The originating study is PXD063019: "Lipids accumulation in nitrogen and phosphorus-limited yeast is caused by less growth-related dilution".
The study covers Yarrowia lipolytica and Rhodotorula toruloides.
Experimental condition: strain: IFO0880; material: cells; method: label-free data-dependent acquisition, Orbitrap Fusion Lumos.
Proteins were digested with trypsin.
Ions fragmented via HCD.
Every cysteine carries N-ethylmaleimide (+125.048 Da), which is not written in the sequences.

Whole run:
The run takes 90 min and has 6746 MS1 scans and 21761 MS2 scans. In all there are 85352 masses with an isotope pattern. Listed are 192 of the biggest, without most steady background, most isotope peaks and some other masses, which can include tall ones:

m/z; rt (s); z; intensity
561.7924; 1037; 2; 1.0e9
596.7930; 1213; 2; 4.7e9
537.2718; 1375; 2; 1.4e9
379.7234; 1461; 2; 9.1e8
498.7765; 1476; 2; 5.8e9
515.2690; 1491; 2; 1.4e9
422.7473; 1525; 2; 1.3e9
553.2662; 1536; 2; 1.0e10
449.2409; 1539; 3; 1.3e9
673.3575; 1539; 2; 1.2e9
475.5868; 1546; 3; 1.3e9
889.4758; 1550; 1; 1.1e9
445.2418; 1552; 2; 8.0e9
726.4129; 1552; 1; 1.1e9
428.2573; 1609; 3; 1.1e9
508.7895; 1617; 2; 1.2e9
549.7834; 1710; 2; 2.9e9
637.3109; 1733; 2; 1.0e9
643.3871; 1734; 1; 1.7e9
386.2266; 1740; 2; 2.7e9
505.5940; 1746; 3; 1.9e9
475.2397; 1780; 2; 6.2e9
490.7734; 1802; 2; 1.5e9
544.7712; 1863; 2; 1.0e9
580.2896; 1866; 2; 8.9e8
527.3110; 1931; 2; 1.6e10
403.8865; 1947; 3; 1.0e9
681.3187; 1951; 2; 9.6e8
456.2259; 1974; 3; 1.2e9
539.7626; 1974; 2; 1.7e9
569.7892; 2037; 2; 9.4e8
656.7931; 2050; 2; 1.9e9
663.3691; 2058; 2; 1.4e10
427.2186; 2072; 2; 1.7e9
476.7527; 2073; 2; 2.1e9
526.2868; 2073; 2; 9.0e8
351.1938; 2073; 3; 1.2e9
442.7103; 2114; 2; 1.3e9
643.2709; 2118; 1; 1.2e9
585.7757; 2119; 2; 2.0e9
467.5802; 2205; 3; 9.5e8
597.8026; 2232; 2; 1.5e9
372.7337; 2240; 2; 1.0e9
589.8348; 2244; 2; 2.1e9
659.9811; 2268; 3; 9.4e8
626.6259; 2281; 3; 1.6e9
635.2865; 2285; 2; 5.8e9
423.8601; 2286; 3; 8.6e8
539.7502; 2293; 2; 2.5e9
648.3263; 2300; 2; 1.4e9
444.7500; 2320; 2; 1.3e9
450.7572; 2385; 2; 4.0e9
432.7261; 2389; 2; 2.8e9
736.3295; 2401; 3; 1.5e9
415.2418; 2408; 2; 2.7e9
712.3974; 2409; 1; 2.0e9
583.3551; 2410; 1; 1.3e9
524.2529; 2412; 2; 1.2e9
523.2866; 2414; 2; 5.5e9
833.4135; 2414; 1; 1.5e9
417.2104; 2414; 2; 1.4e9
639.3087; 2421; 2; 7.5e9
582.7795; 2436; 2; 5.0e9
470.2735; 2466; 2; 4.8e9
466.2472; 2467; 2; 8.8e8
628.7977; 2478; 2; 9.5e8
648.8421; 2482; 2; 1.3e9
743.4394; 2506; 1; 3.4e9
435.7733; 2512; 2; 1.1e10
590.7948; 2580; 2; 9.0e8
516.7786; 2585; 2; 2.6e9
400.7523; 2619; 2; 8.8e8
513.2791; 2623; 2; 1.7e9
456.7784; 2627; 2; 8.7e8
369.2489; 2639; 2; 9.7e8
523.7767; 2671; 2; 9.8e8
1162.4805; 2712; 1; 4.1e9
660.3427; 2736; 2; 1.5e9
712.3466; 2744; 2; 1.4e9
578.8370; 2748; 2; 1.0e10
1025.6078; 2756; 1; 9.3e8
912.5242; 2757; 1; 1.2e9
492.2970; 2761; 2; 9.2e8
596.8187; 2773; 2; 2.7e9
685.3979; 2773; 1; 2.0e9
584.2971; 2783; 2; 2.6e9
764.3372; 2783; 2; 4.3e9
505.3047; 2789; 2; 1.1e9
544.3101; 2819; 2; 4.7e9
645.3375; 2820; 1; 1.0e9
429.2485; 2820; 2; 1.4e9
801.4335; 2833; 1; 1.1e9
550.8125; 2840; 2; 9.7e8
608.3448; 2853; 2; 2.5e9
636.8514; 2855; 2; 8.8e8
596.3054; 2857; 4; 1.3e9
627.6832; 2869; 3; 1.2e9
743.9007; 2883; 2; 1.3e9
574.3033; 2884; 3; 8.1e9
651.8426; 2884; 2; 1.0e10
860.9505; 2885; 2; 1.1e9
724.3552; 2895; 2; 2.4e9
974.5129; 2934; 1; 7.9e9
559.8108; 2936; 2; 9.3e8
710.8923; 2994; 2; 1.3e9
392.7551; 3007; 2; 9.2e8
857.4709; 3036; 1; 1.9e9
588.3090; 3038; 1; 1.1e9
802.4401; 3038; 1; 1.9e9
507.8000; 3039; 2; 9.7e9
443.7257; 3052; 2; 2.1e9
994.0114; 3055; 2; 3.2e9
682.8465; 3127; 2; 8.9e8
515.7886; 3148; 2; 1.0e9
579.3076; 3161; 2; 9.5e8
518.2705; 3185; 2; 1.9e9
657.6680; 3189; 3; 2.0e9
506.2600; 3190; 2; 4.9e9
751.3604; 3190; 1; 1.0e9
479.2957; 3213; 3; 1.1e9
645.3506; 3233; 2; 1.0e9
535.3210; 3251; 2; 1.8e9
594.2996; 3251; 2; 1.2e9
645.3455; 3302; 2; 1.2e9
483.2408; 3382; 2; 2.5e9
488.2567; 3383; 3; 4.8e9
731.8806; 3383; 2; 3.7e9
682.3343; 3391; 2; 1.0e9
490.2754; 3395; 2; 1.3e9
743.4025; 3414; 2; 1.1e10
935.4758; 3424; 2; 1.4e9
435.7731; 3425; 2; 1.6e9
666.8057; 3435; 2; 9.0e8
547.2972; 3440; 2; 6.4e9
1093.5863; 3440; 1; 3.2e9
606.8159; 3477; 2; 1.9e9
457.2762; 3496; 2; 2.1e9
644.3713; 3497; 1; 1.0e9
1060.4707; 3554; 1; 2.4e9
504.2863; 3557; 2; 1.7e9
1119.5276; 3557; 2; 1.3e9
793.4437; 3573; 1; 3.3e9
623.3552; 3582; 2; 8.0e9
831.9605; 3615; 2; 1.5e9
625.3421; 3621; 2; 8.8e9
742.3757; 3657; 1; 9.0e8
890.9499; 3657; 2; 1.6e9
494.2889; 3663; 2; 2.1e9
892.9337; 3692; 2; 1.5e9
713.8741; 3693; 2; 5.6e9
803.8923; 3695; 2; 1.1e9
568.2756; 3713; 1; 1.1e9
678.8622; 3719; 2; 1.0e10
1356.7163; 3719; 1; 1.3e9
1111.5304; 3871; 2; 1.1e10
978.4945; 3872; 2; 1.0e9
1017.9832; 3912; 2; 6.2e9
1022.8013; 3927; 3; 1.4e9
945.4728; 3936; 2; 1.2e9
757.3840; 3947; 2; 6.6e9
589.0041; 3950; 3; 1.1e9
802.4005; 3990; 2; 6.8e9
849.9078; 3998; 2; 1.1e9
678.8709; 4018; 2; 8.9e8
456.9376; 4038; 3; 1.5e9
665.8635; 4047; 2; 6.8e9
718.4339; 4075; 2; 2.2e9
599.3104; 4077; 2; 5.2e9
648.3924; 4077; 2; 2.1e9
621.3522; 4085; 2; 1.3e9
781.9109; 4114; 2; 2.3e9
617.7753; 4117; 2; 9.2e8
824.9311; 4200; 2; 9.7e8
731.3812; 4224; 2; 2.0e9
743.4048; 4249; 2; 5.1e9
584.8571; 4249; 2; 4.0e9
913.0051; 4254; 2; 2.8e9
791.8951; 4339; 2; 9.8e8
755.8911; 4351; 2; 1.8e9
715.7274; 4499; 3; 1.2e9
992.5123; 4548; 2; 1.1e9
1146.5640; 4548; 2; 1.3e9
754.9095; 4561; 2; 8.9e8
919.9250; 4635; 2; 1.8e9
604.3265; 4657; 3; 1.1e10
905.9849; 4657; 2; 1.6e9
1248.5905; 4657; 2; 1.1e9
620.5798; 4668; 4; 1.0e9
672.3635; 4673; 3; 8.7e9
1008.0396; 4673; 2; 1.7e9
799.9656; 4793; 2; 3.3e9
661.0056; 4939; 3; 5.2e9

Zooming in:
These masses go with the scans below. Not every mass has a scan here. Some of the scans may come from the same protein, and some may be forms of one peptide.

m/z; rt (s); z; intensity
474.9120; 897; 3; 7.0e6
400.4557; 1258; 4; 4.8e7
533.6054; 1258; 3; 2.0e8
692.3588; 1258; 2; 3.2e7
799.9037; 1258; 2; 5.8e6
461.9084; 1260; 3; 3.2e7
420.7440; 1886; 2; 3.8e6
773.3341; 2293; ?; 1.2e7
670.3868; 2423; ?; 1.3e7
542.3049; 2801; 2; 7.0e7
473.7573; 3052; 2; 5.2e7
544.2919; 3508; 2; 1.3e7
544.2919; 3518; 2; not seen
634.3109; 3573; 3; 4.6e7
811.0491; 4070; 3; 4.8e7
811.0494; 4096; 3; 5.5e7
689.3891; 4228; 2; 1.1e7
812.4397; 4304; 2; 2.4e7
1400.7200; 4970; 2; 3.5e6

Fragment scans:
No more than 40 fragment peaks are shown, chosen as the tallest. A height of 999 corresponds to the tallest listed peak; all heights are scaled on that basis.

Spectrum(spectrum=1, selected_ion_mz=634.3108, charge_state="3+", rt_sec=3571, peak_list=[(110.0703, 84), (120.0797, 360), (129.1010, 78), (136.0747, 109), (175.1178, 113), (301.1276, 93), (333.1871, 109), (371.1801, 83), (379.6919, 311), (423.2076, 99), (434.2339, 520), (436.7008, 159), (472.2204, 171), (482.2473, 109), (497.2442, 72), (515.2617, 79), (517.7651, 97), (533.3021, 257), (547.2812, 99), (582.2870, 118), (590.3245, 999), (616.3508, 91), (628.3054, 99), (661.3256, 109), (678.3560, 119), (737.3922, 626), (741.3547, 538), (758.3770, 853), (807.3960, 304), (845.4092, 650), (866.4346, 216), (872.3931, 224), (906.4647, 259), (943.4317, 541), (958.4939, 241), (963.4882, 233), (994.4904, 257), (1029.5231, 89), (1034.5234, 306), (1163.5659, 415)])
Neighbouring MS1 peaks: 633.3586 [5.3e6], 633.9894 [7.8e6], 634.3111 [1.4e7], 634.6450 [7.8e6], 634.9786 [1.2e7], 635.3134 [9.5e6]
Matched peaks:
* 110.0703 = immonium H
* 136.0747 = immonium Y
* 175.1178 = y1
* 301.1276 = b2
* 371.1801 = b6^2
* 379.6919 = y7^2
* 423.2076 = y8^2
* 436.7008 = b7^2
* 472.2204 = b8^2
* 497.2442 = b4-H2O
* 515.2617 = b4
* 547.2812 = y5
* 628.3054 = parent-H2O^3
* 661.3256 = y6
* 741.3547 = b6
* 758.3770 = y7
* 845.4092 = y8
* 872.3931 = b7
* 943.4317 = b8
* 958.4939 = y9
* 1029.5231 = y10
Ranked matches:
1. HYITPEMALSPNIGSDR	0.99
From: Ran-specific GTPase-activating protein (Rt10032_c01g0061, A0A511K989)

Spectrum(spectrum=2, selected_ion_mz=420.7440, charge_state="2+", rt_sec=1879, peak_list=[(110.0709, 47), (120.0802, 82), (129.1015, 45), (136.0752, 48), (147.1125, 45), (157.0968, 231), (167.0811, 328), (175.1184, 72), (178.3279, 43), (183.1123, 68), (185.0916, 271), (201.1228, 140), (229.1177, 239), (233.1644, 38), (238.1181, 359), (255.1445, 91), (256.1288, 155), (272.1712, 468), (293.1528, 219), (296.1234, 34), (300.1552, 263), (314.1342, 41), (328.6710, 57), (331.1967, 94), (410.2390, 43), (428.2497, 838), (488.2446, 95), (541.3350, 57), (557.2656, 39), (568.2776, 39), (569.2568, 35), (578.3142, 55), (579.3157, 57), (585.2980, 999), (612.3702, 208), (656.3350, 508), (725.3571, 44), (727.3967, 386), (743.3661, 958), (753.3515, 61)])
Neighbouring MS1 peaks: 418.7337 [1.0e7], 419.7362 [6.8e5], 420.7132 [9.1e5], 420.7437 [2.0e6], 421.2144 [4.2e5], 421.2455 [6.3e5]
Matched peaks:
* 129.1015 = y1-H2O
* 147.1125 = y1
* 201.1228 = a2
* 229.1177 = b2
* 300.1552 = b3
* 331.1967 = y3
* 410.2390 = y4-H2O
* 428.2497 = y4
* 541.3350 = y5
* 612.3702 = y6
* 727.3967 = y7
Ranked matches:
1. IDALPPSK	0.99
From: BY PROTMAP: gi|342321617|gb|EGU13550.1| Proteophosphoglycan ppg4 [Rhodotorula glutinis ATCC 204091] (FGENESH: predicted gene_8.97, A0A0K3CMJ6)

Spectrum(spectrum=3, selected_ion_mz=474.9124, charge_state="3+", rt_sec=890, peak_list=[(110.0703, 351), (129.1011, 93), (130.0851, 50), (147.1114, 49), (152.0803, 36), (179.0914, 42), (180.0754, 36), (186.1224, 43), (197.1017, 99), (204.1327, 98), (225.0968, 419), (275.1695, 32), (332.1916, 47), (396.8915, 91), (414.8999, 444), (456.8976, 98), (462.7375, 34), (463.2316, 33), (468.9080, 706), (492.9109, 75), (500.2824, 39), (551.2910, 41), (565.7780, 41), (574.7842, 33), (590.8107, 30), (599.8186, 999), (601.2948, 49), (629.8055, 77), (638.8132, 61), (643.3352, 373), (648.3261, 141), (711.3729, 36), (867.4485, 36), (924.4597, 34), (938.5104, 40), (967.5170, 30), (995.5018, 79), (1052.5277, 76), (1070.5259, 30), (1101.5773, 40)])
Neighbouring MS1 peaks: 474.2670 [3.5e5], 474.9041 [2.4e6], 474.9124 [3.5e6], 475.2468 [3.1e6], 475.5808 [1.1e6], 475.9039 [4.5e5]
Matched peaks:
* 110.0703 = immonium H
* 129.1011 = y1-H2O
* 130.0851 = y1-NH3
* 147.1114 = y1
* 186.1224 = y2-H2O
* 197.1017 = a2
* 204.1327 = y2
* 225.0968 = b2
* 275.1695 = y3
* 332.1916 = y4
* 468.9080 = parent-H2O^3
* 500.2824 = y6
* 551.2910 = y11^2
* 565.7780 = b11-H2O^2
* 574.7842 = b11^2
* 599.8186 = y12^2
* 601.2948 = b12-H2O^2
* 629.8055 = b13-H2O^2
* 638.8132 = b13^2
* 643.3352 = y13^2
* 711.3729 = y8
* 938.5104 = y10
* 1101.5773 = y11
Ranked matches:
1. HSPYARPNPAGAGK	0.99
From: BY PROTMAP: gi|342321617|gb|EGU13550.1| Proteophosphoglycan ppg4 [Rhodotorula glutinis ATCC 204091] (FGENESH: predicted gene_8.97, A0A0K3CMJ6)

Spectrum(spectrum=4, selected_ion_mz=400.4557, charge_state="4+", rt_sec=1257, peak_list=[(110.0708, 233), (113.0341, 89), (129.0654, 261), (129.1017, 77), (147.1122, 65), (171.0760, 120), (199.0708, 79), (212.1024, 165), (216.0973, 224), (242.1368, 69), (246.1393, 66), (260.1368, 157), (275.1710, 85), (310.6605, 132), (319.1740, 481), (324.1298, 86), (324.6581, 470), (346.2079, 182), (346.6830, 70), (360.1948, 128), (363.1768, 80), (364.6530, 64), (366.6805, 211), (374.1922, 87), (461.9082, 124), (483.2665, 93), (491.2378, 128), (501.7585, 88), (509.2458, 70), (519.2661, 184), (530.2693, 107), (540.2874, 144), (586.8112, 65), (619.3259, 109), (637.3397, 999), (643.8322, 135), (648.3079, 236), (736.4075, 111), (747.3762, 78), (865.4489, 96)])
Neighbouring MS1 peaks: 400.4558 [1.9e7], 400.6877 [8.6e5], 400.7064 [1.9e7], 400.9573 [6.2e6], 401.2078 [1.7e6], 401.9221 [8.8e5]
Matched peaks:
* 110.0708 = immonium H
* 129.0654 = int. AG
* 129.1017 = y1-H2O
* 147.1122 = y1
* 199.0708 = b2-NH3
* 212.1024 = int. NP
* 216.0973 = b2
* 242.1368 = y5^2
* 246.1393 = y8^3
* 275.1710 = y3
* 310.6605 = y7-NH3^2
* 319.1740 = y7^2
* 324.1298 = int. GHE
* 346.2079 = y4
* 346.6830 = y14^4
* 360.1948 = y8-NH3^2
* 363.1768 = int. PGHA
* 461.9082 = y14^3
* 483.2665 = y5
* 491.2378 = int. PGHAGA
* 501.7585 = y10^2
* 519.2661 = int. PNIGH
* 586.8112 = y12^2
* 637.3397 = y7
* 643.8322 = y13^2
* 648.3079 = int. PNIGHE
* 736.4075 = y8
* 865.4489 = y9
Ranked matches:
1. TNPNIGHEVPGHAGAK	0.99
From: BY PROTMAP: gi|342321617|gb|EGU13550.1| Proteophosphoglycan ppg4 [Rhodotorula glutinis ATCC 204091] (FGENESH: predicted gene_8.97, A0A0K3CMJ6)

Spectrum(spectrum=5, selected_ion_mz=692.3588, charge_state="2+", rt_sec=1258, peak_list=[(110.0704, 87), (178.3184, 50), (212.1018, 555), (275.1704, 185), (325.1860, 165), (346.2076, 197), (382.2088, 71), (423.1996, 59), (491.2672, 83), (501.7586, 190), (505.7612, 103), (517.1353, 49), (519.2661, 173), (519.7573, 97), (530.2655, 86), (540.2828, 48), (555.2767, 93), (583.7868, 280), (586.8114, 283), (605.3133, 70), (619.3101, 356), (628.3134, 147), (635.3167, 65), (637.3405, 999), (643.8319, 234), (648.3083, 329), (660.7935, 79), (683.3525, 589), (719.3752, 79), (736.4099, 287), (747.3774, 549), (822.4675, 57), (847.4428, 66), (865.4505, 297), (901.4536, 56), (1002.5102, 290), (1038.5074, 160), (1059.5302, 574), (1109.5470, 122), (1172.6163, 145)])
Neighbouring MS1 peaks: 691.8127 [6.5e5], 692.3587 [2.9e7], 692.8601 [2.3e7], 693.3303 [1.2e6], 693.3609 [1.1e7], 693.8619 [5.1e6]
Relative to scan 4, the neutral mass is about 215.09 Da lighter. The two peak together, so the shorter may have broken off the longer in the ion source. Shared peaks include scan 4's y3, y4, y7, y8, y9, y10^2, y12^2 and y13^2.
Matched peaks:
* 110.0704 = immonium H
* 212.1018 = b2
* 275.1704 = y3
* 325.1860 = b3
* 346.2076 = y4
* 382.2088 = b4
* 423.1996 = int. GHEV
* 501.7586 = y10^2
* 519.2661 = b5
* 519.7573 = b10^2
* 530.2655 = y11^2
* 540.2828 = y6
* 555.2767 = b11^2
* 583.7868 = b12^2
* 586.8114 = y12^2
* 619.3101 = b13^2
* 635.3167 = y13-NH3^2
* 637.3405 = y7
* 643.8319 = y13^2
* 648.3083 = b6
* 683.3525 = parent-H2O^2
* 719.3752 = y8-NH3
* 736.4099 = y8
* 747.3774 = b7
* 847.4428 = y9-H2O
* 865.4505 = y9
* 901.4536 = b9
* 1002.5102 = y10
* 1038.5074 = b10
* 1059.5302 = y11
* 1109.5470 = b11
* 1172.6163 = y12
Ranked matches:
1. PNIGHEVPGHAGAK	0.99
From: BY PROTMAP: gi|342321617|gb|EGU13550.1| Proteophosphoglycan ppg4 [Rhodotorula glutinis ATCC 204091] (FGENESH: predicted gene_8.97, A0A0K3CMJ6)

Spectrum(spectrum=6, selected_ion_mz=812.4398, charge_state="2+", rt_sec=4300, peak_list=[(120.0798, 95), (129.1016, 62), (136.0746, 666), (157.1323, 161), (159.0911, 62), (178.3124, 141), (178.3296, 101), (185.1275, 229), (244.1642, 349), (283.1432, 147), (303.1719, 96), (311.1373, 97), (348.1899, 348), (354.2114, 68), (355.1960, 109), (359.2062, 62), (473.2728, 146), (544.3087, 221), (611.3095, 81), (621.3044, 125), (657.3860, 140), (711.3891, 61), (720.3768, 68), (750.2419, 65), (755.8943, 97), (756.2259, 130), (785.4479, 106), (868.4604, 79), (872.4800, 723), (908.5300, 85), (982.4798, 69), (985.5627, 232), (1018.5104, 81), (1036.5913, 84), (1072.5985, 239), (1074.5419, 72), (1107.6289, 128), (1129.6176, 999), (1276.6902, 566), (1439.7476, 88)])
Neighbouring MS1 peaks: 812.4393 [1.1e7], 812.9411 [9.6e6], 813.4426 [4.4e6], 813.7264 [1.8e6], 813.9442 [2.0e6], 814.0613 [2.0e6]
Matched peaks:
* 120.0798 = immonium F
* 129.1016 = y1-H2O
* 136.0746 = immonium Y
* 157.1323 = a2
* 185.1275 = b2
* 244.1642 = y2
* 283.1432 = int. YF-CO
* 311.1373 = int. YF
* 348.1899 = b3
* 354.2114 = y3-H2O
* 355.1960 = y3-NH3
* 473.2728 = y4
* 544.3087 = y5
* 621.3044 = b6-H2O
* 657.3860 = y6
* 720.3768 = y13^2
* 785.4479 = y7
* 872.4800 = y8
* 985.5627 = y9
* 1072.5985 = y10
* 1129.6176 = y11
* 1276.6902 = y12
* 1439.7476 = y13
Ranked matches:
1. ALYFGSISQIATQPK	0.99
From: N-acetylglucosaminylphosphatidylinositol deacetylase (AAT19DRAFT_8467, A0A2T0AHB5)

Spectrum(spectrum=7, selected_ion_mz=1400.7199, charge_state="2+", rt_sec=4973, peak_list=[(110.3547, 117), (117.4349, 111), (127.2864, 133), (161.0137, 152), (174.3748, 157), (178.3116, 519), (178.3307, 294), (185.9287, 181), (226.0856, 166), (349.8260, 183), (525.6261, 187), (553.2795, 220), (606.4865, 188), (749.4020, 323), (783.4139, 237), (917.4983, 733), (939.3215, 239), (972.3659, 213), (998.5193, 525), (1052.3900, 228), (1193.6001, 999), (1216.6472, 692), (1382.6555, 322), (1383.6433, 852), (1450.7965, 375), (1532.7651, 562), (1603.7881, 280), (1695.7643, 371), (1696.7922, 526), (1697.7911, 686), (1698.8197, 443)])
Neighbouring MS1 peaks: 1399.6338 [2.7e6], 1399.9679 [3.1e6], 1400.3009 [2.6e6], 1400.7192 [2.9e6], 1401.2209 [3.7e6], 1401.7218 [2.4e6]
Matched peaks:
* 553.2795 = y5
* 749.4020 = y7
* 917.4983 = y9
* 1193.6001 = y26^2
* 1216.6472 = y12
* 1532.7651 = y15
* 1603.7881 = y16
Ranked matches:
1. LSTLPSAGSGAAALAGMQPTTPAPVMFGAK	0.60
From: P-loop containing nucleoside triphosphate hydrolase protein (FGENESH: predicted gene_2.371, A0A0K3CDV6), if the peptide is right

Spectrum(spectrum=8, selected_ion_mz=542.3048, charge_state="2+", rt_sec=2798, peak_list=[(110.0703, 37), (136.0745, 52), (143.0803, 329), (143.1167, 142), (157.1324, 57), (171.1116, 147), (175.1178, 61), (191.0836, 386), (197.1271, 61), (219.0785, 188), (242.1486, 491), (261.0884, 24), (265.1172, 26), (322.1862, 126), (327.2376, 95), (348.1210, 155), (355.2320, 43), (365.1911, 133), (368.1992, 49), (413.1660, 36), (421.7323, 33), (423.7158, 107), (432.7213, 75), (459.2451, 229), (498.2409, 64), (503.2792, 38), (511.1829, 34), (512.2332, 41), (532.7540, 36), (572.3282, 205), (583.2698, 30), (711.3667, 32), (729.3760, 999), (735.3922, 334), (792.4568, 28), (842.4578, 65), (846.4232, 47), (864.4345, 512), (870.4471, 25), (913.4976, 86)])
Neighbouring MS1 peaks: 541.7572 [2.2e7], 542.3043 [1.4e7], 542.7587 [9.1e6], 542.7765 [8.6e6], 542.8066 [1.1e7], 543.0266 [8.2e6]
Matched peaks:
* 143.1167 = a2
* 171.1116 = b2
* 242.1486 = b3
* 327.2376 = a4
* 355.2320 = b4
* 365.1911 = y7^2
* 413.1660 = int. PEGE
* 421.7323 = y8^2
* 503.2792 = y5
* 512.2332 = int. PEGEV
* 583.2698 = int. PEGEVA
* 711.3667 = y7-H2O
* 729.3760 = y7
* 842.4578 = y8
* 913.4976 = y9
Ranked matches:
1. GLAIPEGEVAK	0.75
From: RHTO0S16e00870g1_1 (RHTO0S_16e00870g, A0A061BJK8), if the peptide is right

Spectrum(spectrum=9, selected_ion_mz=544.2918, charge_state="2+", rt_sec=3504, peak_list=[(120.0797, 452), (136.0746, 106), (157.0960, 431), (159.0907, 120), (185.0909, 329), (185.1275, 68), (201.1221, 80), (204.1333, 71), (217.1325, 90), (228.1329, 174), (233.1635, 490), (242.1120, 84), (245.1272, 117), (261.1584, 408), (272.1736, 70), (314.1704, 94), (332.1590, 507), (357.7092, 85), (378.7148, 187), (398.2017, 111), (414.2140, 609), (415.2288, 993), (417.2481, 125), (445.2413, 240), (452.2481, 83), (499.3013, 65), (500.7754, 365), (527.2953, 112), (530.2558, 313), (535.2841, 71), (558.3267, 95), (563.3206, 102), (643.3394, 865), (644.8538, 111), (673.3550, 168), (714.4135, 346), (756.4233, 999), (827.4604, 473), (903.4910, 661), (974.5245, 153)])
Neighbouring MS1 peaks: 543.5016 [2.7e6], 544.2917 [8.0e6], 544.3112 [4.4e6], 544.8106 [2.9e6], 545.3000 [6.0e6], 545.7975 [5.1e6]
Matched peaks:
* 120.0797 = immonium F
* 157.0960 = a2
* 185.0909 = b2
* 204.1333 = y2
* 217.1325 = int. PF-CO
* 233.1635 = int. FL-CO
* 245.1272 = int. PF
* 261.1584 = int. FL
* 332.1590 = b3
* 378.7148 = y7^2
* 398.2017 = y4-NH3
* 415.2288 = y4
* 417.2481 = a4
* 445.2413 = b4
* 452.2481 = y8^2
* 500.7754 = y9^2
* 530.2558 = y5
* 535.2841 = parent-H2O^2
* 558.3267 = b5
* 643.3394 = y6
* 673.3550 = b6
* 756.4233 = y7
* 903.4910 = y8
Ranked matches:
1. SPFLLDPNGK	0.99
From: P-loop containing nucleoside triphosphate hydrolase protein (FGENESH: predicted gene_2.371, A0A0K3CDV6)

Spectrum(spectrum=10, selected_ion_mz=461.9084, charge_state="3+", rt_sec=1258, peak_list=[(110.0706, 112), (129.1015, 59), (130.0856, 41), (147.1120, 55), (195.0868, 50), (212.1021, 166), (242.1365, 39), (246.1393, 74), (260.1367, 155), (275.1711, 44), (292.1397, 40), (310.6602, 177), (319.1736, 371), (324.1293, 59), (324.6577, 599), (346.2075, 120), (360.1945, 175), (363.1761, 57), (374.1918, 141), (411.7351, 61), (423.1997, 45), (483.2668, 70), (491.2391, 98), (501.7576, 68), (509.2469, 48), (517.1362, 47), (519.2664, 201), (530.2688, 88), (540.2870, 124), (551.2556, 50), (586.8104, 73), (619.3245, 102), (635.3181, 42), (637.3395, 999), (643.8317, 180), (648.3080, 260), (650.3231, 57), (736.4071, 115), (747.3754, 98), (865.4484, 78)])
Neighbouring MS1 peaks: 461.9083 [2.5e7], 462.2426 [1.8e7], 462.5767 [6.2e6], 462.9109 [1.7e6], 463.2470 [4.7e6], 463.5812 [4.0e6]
The same neutral mass as scan 5, in a different charge state and at about the same time. Recurring here: that scan's y6, y7, y8, y9, y10^2, y11^2, y12^2 and y13^2.
Matched peaks:
* 110.0706 = immonium H
* 129.1015 = y1-H2O
* 130.0856 = y1-NH3
* 147.1120 = y1
* 195.0868 = int. GH
* 212.1021 = b2
* 242.1365 = y5^2
* 260.1367 = b5^2
* 275.1711 = y3
* 292.1397 = int. PGH
* 310.6602 = y7-NH3^2
* 319.1736 = y7^2
* 324.1293 = int. GHE
* 324.6577 = b6^2
* 346.2075 = y4
* 360.1945 = y8-NH3^2
* 363.1761 = int. PGHA
* 374.1918 = b7^2
* 423.1997 = int. GHEV
* 483.2668 = y5
* 501.7576 = y10^2
* 519.2664 = b5
* 530.2688 = y11^2
* 540.2870 = y6
* 586.8104 = y12^2
* 635.3181 = y13-NH3^2
* 637.3395 = y7
* 643.8317 = y13^2
* 648.3080 = b6
* 736.4071 = y8
* 747.3754 = b7
* 865.4484 = y9
Ranked matches:
1. PNIGHEVPGHAGAK	0.99
From: BY PROTMAP: gi|342321617|gb|EGU13550.1| Proteophosphoglycan ppg4 [Rhodotorula glutinis ATCC 204091] (FGENESH: predicted gene_8.97, A0A0K3CMJ6)

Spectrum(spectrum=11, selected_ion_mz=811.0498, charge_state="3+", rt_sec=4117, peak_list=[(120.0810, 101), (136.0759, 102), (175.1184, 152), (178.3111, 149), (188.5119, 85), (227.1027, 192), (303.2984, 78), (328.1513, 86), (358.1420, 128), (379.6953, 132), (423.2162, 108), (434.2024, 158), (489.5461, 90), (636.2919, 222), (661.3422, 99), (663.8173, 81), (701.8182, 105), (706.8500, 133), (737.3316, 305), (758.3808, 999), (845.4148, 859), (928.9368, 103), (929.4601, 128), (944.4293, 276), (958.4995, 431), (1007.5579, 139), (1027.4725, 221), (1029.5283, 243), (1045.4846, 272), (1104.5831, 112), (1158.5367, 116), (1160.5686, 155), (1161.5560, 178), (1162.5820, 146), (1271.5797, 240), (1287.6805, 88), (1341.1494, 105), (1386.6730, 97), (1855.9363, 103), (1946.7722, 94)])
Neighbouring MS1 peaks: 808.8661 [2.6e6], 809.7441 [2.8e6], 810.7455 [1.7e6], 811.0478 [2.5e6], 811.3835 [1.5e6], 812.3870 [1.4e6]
Matched peaks:
* 136.0759 = immonium Y
* 175.1184 = y1
* 227.1027 = int. PE
* 328.1513 = int. TPE
* 379.6953 = y7^2
* 423.2162 = y8^2
* 434.2024 = y4
* 758.3808 = y7
* 845.4148 = y8
* 958.4995 = y9
* 1027.4725 = b8
* 1029.5283 = y10
Ranked matches:
1. VCANHYITPEM(+15.99)ALSPNIGSDR as its M+2 isotope	0.45
2. VCANH(+15.99)YITPEMALSPNIGSDR as its M+2 isotope	0.30
3. VCANHYITP(+15.99)EMALSPNIGSDR as its M+2 isotope	0.15
The site of the modification is ambiguous.
From: Ran-specific GTPase-activating protein (Rt10032_c01g0061, A0A511K989)

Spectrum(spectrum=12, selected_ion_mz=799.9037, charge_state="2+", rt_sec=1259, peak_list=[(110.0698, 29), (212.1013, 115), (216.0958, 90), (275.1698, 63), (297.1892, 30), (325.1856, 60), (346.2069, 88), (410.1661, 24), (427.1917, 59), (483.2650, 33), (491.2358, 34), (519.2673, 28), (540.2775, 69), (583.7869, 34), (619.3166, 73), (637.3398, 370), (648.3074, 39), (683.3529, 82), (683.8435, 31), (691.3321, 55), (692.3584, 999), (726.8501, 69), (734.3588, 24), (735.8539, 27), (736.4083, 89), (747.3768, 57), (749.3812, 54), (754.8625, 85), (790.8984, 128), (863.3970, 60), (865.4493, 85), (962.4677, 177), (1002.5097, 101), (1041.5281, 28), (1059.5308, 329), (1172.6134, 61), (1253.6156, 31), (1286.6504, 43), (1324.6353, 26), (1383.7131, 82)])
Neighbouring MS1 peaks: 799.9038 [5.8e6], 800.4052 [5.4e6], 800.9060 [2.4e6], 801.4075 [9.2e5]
The same neutral mass as scan 4, at another charge and at about the same time. Shared peaks include scan 4's b2, y3, y4, y5, y7, y8 and y9.
Matched peaks:
* 110.0698 = immonium H
* 212.1013 = int. NP
* 216.0958 = b2
* 275.1698 = y3
* 325.1856 = int. PNI
* 346.2069 = y4
* 410.1661 = b4-NH3
* 427.1917 = b4
* 483.2650 = y5
* 491.2358 = int. PGHAGA
* 519.2673 = int. PNIGH
* 540.2775 = b5
* 637.3398 = y7
* 648.3074 = int. PNIGHE
* 683.3529 = y14-H2O^2
* 683.8435 = y14-NH3^2
* 691.3321 = b14^2
* 692.3584 = y14^2
* 726.8501 = b15^2
* 734.3588 = b7
* 736.4083 = y8
* 749.3812 = y15^2
* 790.8984 = parent-H2O^2
* 863.3970 = b8
* 865.4493 = y9
* 962.4677 = b9
* 1002.5097 = y10
* 1172.6134 = y12
* 1286.6504 = y13
* 1324.6353 = b13
* 1383.7131 = y14
Ranked matches:
1. TNPNIGHEVPGHAGAK	0.99
From: BY PROTMAP: gi|342321617|gb|EGU13550.1| Proteophosphoglycan ppg4 [Rhodotorula glutinis ATCC 204091] (FGENESH: predicted gene_8.97, A0A0K3CMJ6)

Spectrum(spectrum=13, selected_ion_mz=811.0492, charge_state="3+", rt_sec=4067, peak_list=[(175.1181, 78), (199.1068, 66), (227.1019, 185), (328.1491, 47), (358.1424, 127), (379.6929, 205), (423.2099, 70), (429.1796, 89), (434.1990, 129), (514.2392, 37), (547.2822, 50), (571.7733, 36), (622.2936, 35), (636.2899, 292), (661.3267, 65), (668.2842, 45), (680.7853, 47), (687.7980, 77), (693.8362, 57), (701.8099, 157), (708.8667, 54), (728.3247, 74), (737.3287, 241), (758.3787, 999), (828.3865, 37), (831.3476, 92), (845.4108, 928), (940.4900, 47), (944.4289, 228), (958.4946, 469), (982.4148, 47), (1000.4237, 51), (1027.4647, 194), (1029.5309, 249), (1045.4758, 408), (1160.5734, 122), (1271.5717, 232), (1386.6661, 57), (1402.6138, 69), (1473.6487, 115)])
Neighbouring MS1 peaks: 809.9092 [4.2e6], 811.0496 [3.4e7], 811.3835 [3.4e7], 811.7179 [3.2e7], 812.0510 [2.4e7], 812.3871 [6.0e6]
Matched peaks:
* 175.1181 = y1
* 199.1068 = int. TP
* 227.1019 = int. PE
* 328.1491 = int. TPE
* 358.1424 = int. PEM
* 379.6929 = y7^2
* 423.2099 = y8^2
* 429.1796 = int. PEMA
* 434.1990 = y4
* 547.2822 = y5
* 661.3267 = y6
* 693.8362 = y13^2
* 758.3787 = y7
* 828.3865 = y8-NH3
* 845.4108 = y8
* 940.4900 = y9-H2O
* 958.4946 = y9
* 1029.5309 = y10
* 1160.5734 = y11
* 1386.6661 = y13
Ranked matches:
1. VCANH(+15.99)YITPEMALSPNIGSDR as its M+2 isotope	0.85
2. VCANHYITP(+15.99)EMALSPNIGSDR as its M+2 isotope	0.05
3. VCANHYITPEM(+15.99)ALSPNIGSDR as its M+2 isotope	0.05
The site of the modification is ambiguous.
From: Ran-specific GTPase-activating protein (Rt10032_c01g0061, A0A511K989)

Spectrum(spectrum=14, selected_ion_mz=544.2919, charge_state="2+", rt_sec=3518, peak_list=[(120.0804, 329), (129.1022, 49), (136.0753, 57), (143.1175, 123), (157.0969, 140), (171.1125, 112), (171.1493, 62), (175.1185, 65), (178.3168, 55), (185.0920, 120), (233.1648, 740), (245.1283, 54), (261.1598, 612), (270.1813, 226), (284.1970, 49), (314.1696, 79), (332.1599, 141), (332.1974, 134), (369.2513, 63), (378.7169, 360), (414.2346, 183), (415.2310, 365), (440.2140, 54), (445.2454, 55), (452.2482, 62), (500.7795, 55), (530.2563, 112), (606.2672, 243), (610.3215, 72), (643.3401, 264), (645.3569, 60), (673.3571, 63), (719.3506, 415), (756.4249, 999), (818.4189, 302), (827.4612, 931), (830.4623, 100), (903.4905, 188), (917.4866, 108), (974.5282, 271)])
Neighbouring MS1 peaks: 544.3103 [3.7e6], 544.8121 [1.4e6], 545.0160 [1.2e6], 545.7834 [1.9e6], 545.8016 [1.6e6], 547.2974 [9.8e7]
Same precursor as scan 9 and at about the same time. Recurring here: scan 9's y4, y5, y6, y7, y7^2, y8, y8^2 and y9^2.
Matched peaks:
* 120.0804 = immonium F
* 129.1022 = y1-H2O
* 157.0969 = a2
* 185.0920 = b2
* 332.1599 = b3
* 378.7169 = y7^2
* 415.2310 = y4
* 440.2140 = int. LDPN
* 445.2454 = b4
* 452.2482 = y8^2
* 500.7795 = y9^2
* 530.2563 = y5
* 643.3401 = y6
* 645.3569 = a6
* 673.3571 = b6
* 756.4249 = y7
* 903.4905 = y8
Ranked matches:
1. SPFLLDPNGK	0.99
From: P-loop containing nucleoside triphosphate hydrolase protein (FGENESH: predicted gene_2.371, A0A0K3CDV6)

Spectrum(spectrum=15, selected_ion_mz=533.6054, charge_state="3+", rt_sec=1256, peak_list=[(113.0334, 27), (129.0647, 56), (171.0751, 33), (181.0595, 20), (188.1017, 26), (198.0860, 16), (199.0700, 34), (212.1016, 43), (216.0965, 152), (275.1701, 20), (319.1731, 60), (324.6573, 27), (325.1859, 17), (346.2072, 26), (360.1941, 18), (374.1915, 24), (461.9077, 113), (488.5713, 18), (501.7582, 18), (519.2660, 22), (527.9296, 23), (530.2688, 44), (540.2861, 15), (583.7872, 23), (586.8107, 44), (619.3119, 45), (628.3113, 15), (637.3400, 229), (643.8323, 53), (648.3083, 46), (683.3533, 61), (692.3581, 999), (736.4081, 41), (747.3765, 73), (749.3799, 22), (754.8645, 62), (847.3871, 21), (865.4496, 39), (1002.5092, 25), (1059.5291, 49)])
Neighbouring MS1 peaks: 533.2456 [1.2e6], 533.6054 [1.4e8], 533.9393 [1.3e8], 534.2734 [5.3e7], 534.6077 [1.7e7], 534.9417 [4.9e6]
Same neutral mass as scan 4, in a different charge state and at about the same time. Recurring here: scan 4's y7, y7^2, y8, y9, y10^2, y12^2, y13^2 and y14^3.
Matched peaks:
* 129.0647 = int. AG
* 188.1017 = a2
* 198.0860 = b2-H2O
* 199.0700 = b2-NH3
* 212.1016 = int. NP
* 216.0965 = b2
* 275.1701 = y3
* 319.1731 = y7^2
* 325.1859 = int. PNI
* 346.2072 = y4
* 360.1941 = y8-NH3^2
* 461.9077 = y14^3
* 501.7582 = y10^2
* 519.2660 = int. PNIGH
* 527.9296 = parent-NH3^3
* 530.2688 = b10^2
* 586.8107 = y12^2
* 637.3400 = y7
* 643.8323 = y13^2
* 648.3083 = int. PNIGHE
* 683.3533 = y14-H2O^2
* 692.3581 = y14^2
* 736.4081 = y8
* 749.3799 = y15^2
* 865.4496 = y9
* 1002.5092 = y10
Ranked matches:
1. TNPNIGHEVPGHAGAK	0.99
From: BY PROTMAP: gi|342321617|gb|EGU13550.1| Proteophosphoglycan ppg4 [Rhodotorula glutinis ATCC 204091] (FGENESH: predicted gene_8.97, A0A0K3CMJ6)

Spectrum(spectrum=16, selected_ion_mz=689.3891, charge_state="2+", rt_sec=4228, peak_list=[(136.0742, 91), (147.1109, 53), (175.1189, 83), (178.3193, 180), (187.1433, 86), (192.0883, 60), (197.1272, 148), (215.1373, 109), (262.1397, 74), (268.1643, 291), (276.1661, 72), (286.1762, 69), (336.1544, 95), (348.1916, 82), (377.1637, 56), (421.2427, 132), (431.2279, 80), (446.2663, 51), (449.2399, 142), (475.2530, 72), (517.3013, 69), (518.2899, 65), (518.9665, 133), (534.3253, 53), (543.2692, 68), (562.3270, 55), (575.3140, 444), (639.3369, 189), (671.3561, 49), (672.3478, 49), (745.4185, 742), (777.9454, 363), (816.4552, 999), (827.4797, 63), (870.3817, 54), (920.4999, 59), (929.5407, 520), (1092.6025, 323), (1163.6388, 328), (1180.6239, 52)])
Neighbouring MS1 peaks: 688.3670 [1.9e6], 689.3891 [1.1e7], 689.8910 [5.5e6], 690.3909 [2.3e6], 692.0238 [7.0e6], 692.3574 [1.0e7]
Matched peaks:
* 136.0742 = immonium Y
* 175.1189 = y1
* 187.1433 = a2
* 197.1272 = b2-H2O
* 215.1373 = b2
* 268.1643 = b3-H2O
* 276.1661 = y2
* 286.1762 = b3
* 336.1544 = int. TAY
* 348.1916 = int. AYL
* 421.2427 = a4
* 431.2279 = b4-H2O
* 449.2399 = b4
* 518.2899 = y4
* 534.3253 = a5
* 562.3270 = b5
* 575.3140 = y5
* 745.4185 = y7
* 816.4552 = y8
* 929.5407 = y9
* 1092.6025 = y10
* 1163.6388 = y11
Ranked matches:
1. LTAYLAGIGIETR	0.99
From: BY PROTMAP: gi|647399367|emb|CDR43988.1| RHTO0S08e09032g1_1 [Rhodosporidium toruloides] (FGENESH: predicted gene_5.617, A0A0K3CJ42)

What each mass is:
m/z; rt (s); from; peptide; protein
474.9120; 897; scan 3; HSPYARPNPAGAGK; BY PROTMAP: gi|342321617|gb|EGU13550.1| Proteophosphoglycan ppg4 [Rhodotorula glutinis ATCC 204091] (A0A0K3CMJ6)
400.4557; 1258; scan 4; TNPNIGHEVPGHAGAK; BY PROTMAP: gi|342321617|gb|EGU13550.1| Proteophosphoglycan ppg4 [Rhodotorula glutinis ATCC 204091] (A0A0K3CMJ6)
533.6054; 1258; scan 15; TNPNIGHEVPGHAGAK; BY PROTMAP: gi|342321617|gb|EGU13550.1| Proteophosphoglycan ppg4 [Rhodotorula glutinis ATCC 204091] (A0A0K3CMJ6)
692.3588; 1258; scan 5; PNIGHEVPGHAGAK; BY PROTMAP: gi|342321617|gb|EGU13550.1| Proteophosphoglycan ppg4 [Rhodotorula glutinis ATCC 204091] (A0A0K3CMJ6)
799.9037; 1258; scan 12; TNPNIGHEVPGHAGAK; BY PROTMAP: gi|342321617|gb|EGU13550.1| Proteophosphoglycan ppg4 [Rhodotorula glutinis ATCC 204091] (A0A0K3CMJ6)
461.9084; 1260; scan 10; PNIGHEVPGHAGAK; BY PROTMAP: gi|342321617|gb|EGU13550.1| Proteophosphoglycan ppg4 [Rhodotorula glutinis ATCC 204091] (A0A0K3CMJ6)
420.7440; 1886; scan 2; IDALPPSK; BY PROTMAP: gi|342321617|gb|EGU13550.1| Proteophosphoglycan ppg4 [Rhodotorula glutinis ATCC 204091] (A0A0K3CMJ6)
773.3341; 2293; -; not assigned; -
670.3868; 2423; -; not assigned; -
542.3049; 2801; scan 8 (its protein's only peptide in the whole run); GLAIPEGEVAK (uncertain); RHTO0S16e00870g1_1 (A0A061BJK8), if the peptide is right (rests on one peptide)
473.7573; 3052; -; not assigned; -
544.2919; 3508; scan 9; SPFLLDPNGK; P-loop containing nucleoside triphosphate hydrolase protein (A0A0K3CDV6)
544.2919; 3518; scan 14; SPFLLDPNGK; P-loop containing nucleoside triphosphate hydrolase protein (A0A0K3CDV6)
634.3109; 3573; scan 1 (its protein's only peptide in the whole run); HYITPEMALSPNIGSDR; Ran-specific GTPase-activating protein (A0A511K989) (rests on one peptide)
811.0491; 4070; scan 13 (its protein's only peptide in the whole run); VCANH(+15.99)YITPEMALSPNIGSDR as its M+2 isotope (site uncertain); Ran-specific GTPase-activating protein (A0A511K989) (rests on one peptide)
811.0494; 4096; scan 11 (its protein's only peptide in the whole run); VCANHYITPEM(+15.99)ALSPNIGSDR as its M+2 isotope (site uncertain); Ran-specific GTPase-activating protein (A0A511K989) (rests on one peptide)
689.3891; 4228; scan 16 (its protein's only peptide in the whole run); LTAYLAGIGIETR; BY PROTMAP: gi|647399367|emb|CDR43988.1| RHTO0S08e09032g1_1 [Rhodosporidium toruloides] (A0A0K3CJ42) (rests on one peptide)
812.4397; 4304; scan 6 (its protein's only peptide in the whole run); ALYFGSISQIATQPK; N-acetylglucosaminylphosphatidylinositol deacetylase (A0A2T0AHB5) (rests on one peptide)
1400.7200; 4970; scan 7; LSTLPSAGSGAAALAGMQPTTPAPVMFGAK (uncertain); P-loop containing nucleoside triphosphate hydrolase protein (A0A0K3CDV6), if the peptide is right

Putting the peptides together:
- Scans 1, 11 and 13: 2 peptides of Ran-specific GTPase-activating protein (Rt10032_c01g0061, A0A511K989). These scans cover residues 89-109 of its 257 residues.
- Scans 2, 3, 4, 5, 10, 12 and 15: 4 peptides of BY PROTMAP: gi|342321617|gb|EGU13550.1| Proteophosphoglycan ppg4 [Rhodotorula glutinis ATCC 204091] (FGENESH: predicted gene_8.97, A0A0K3CMJ6). These scans cover residues 96-109, 562-569 and 866-881 of its 896 residues.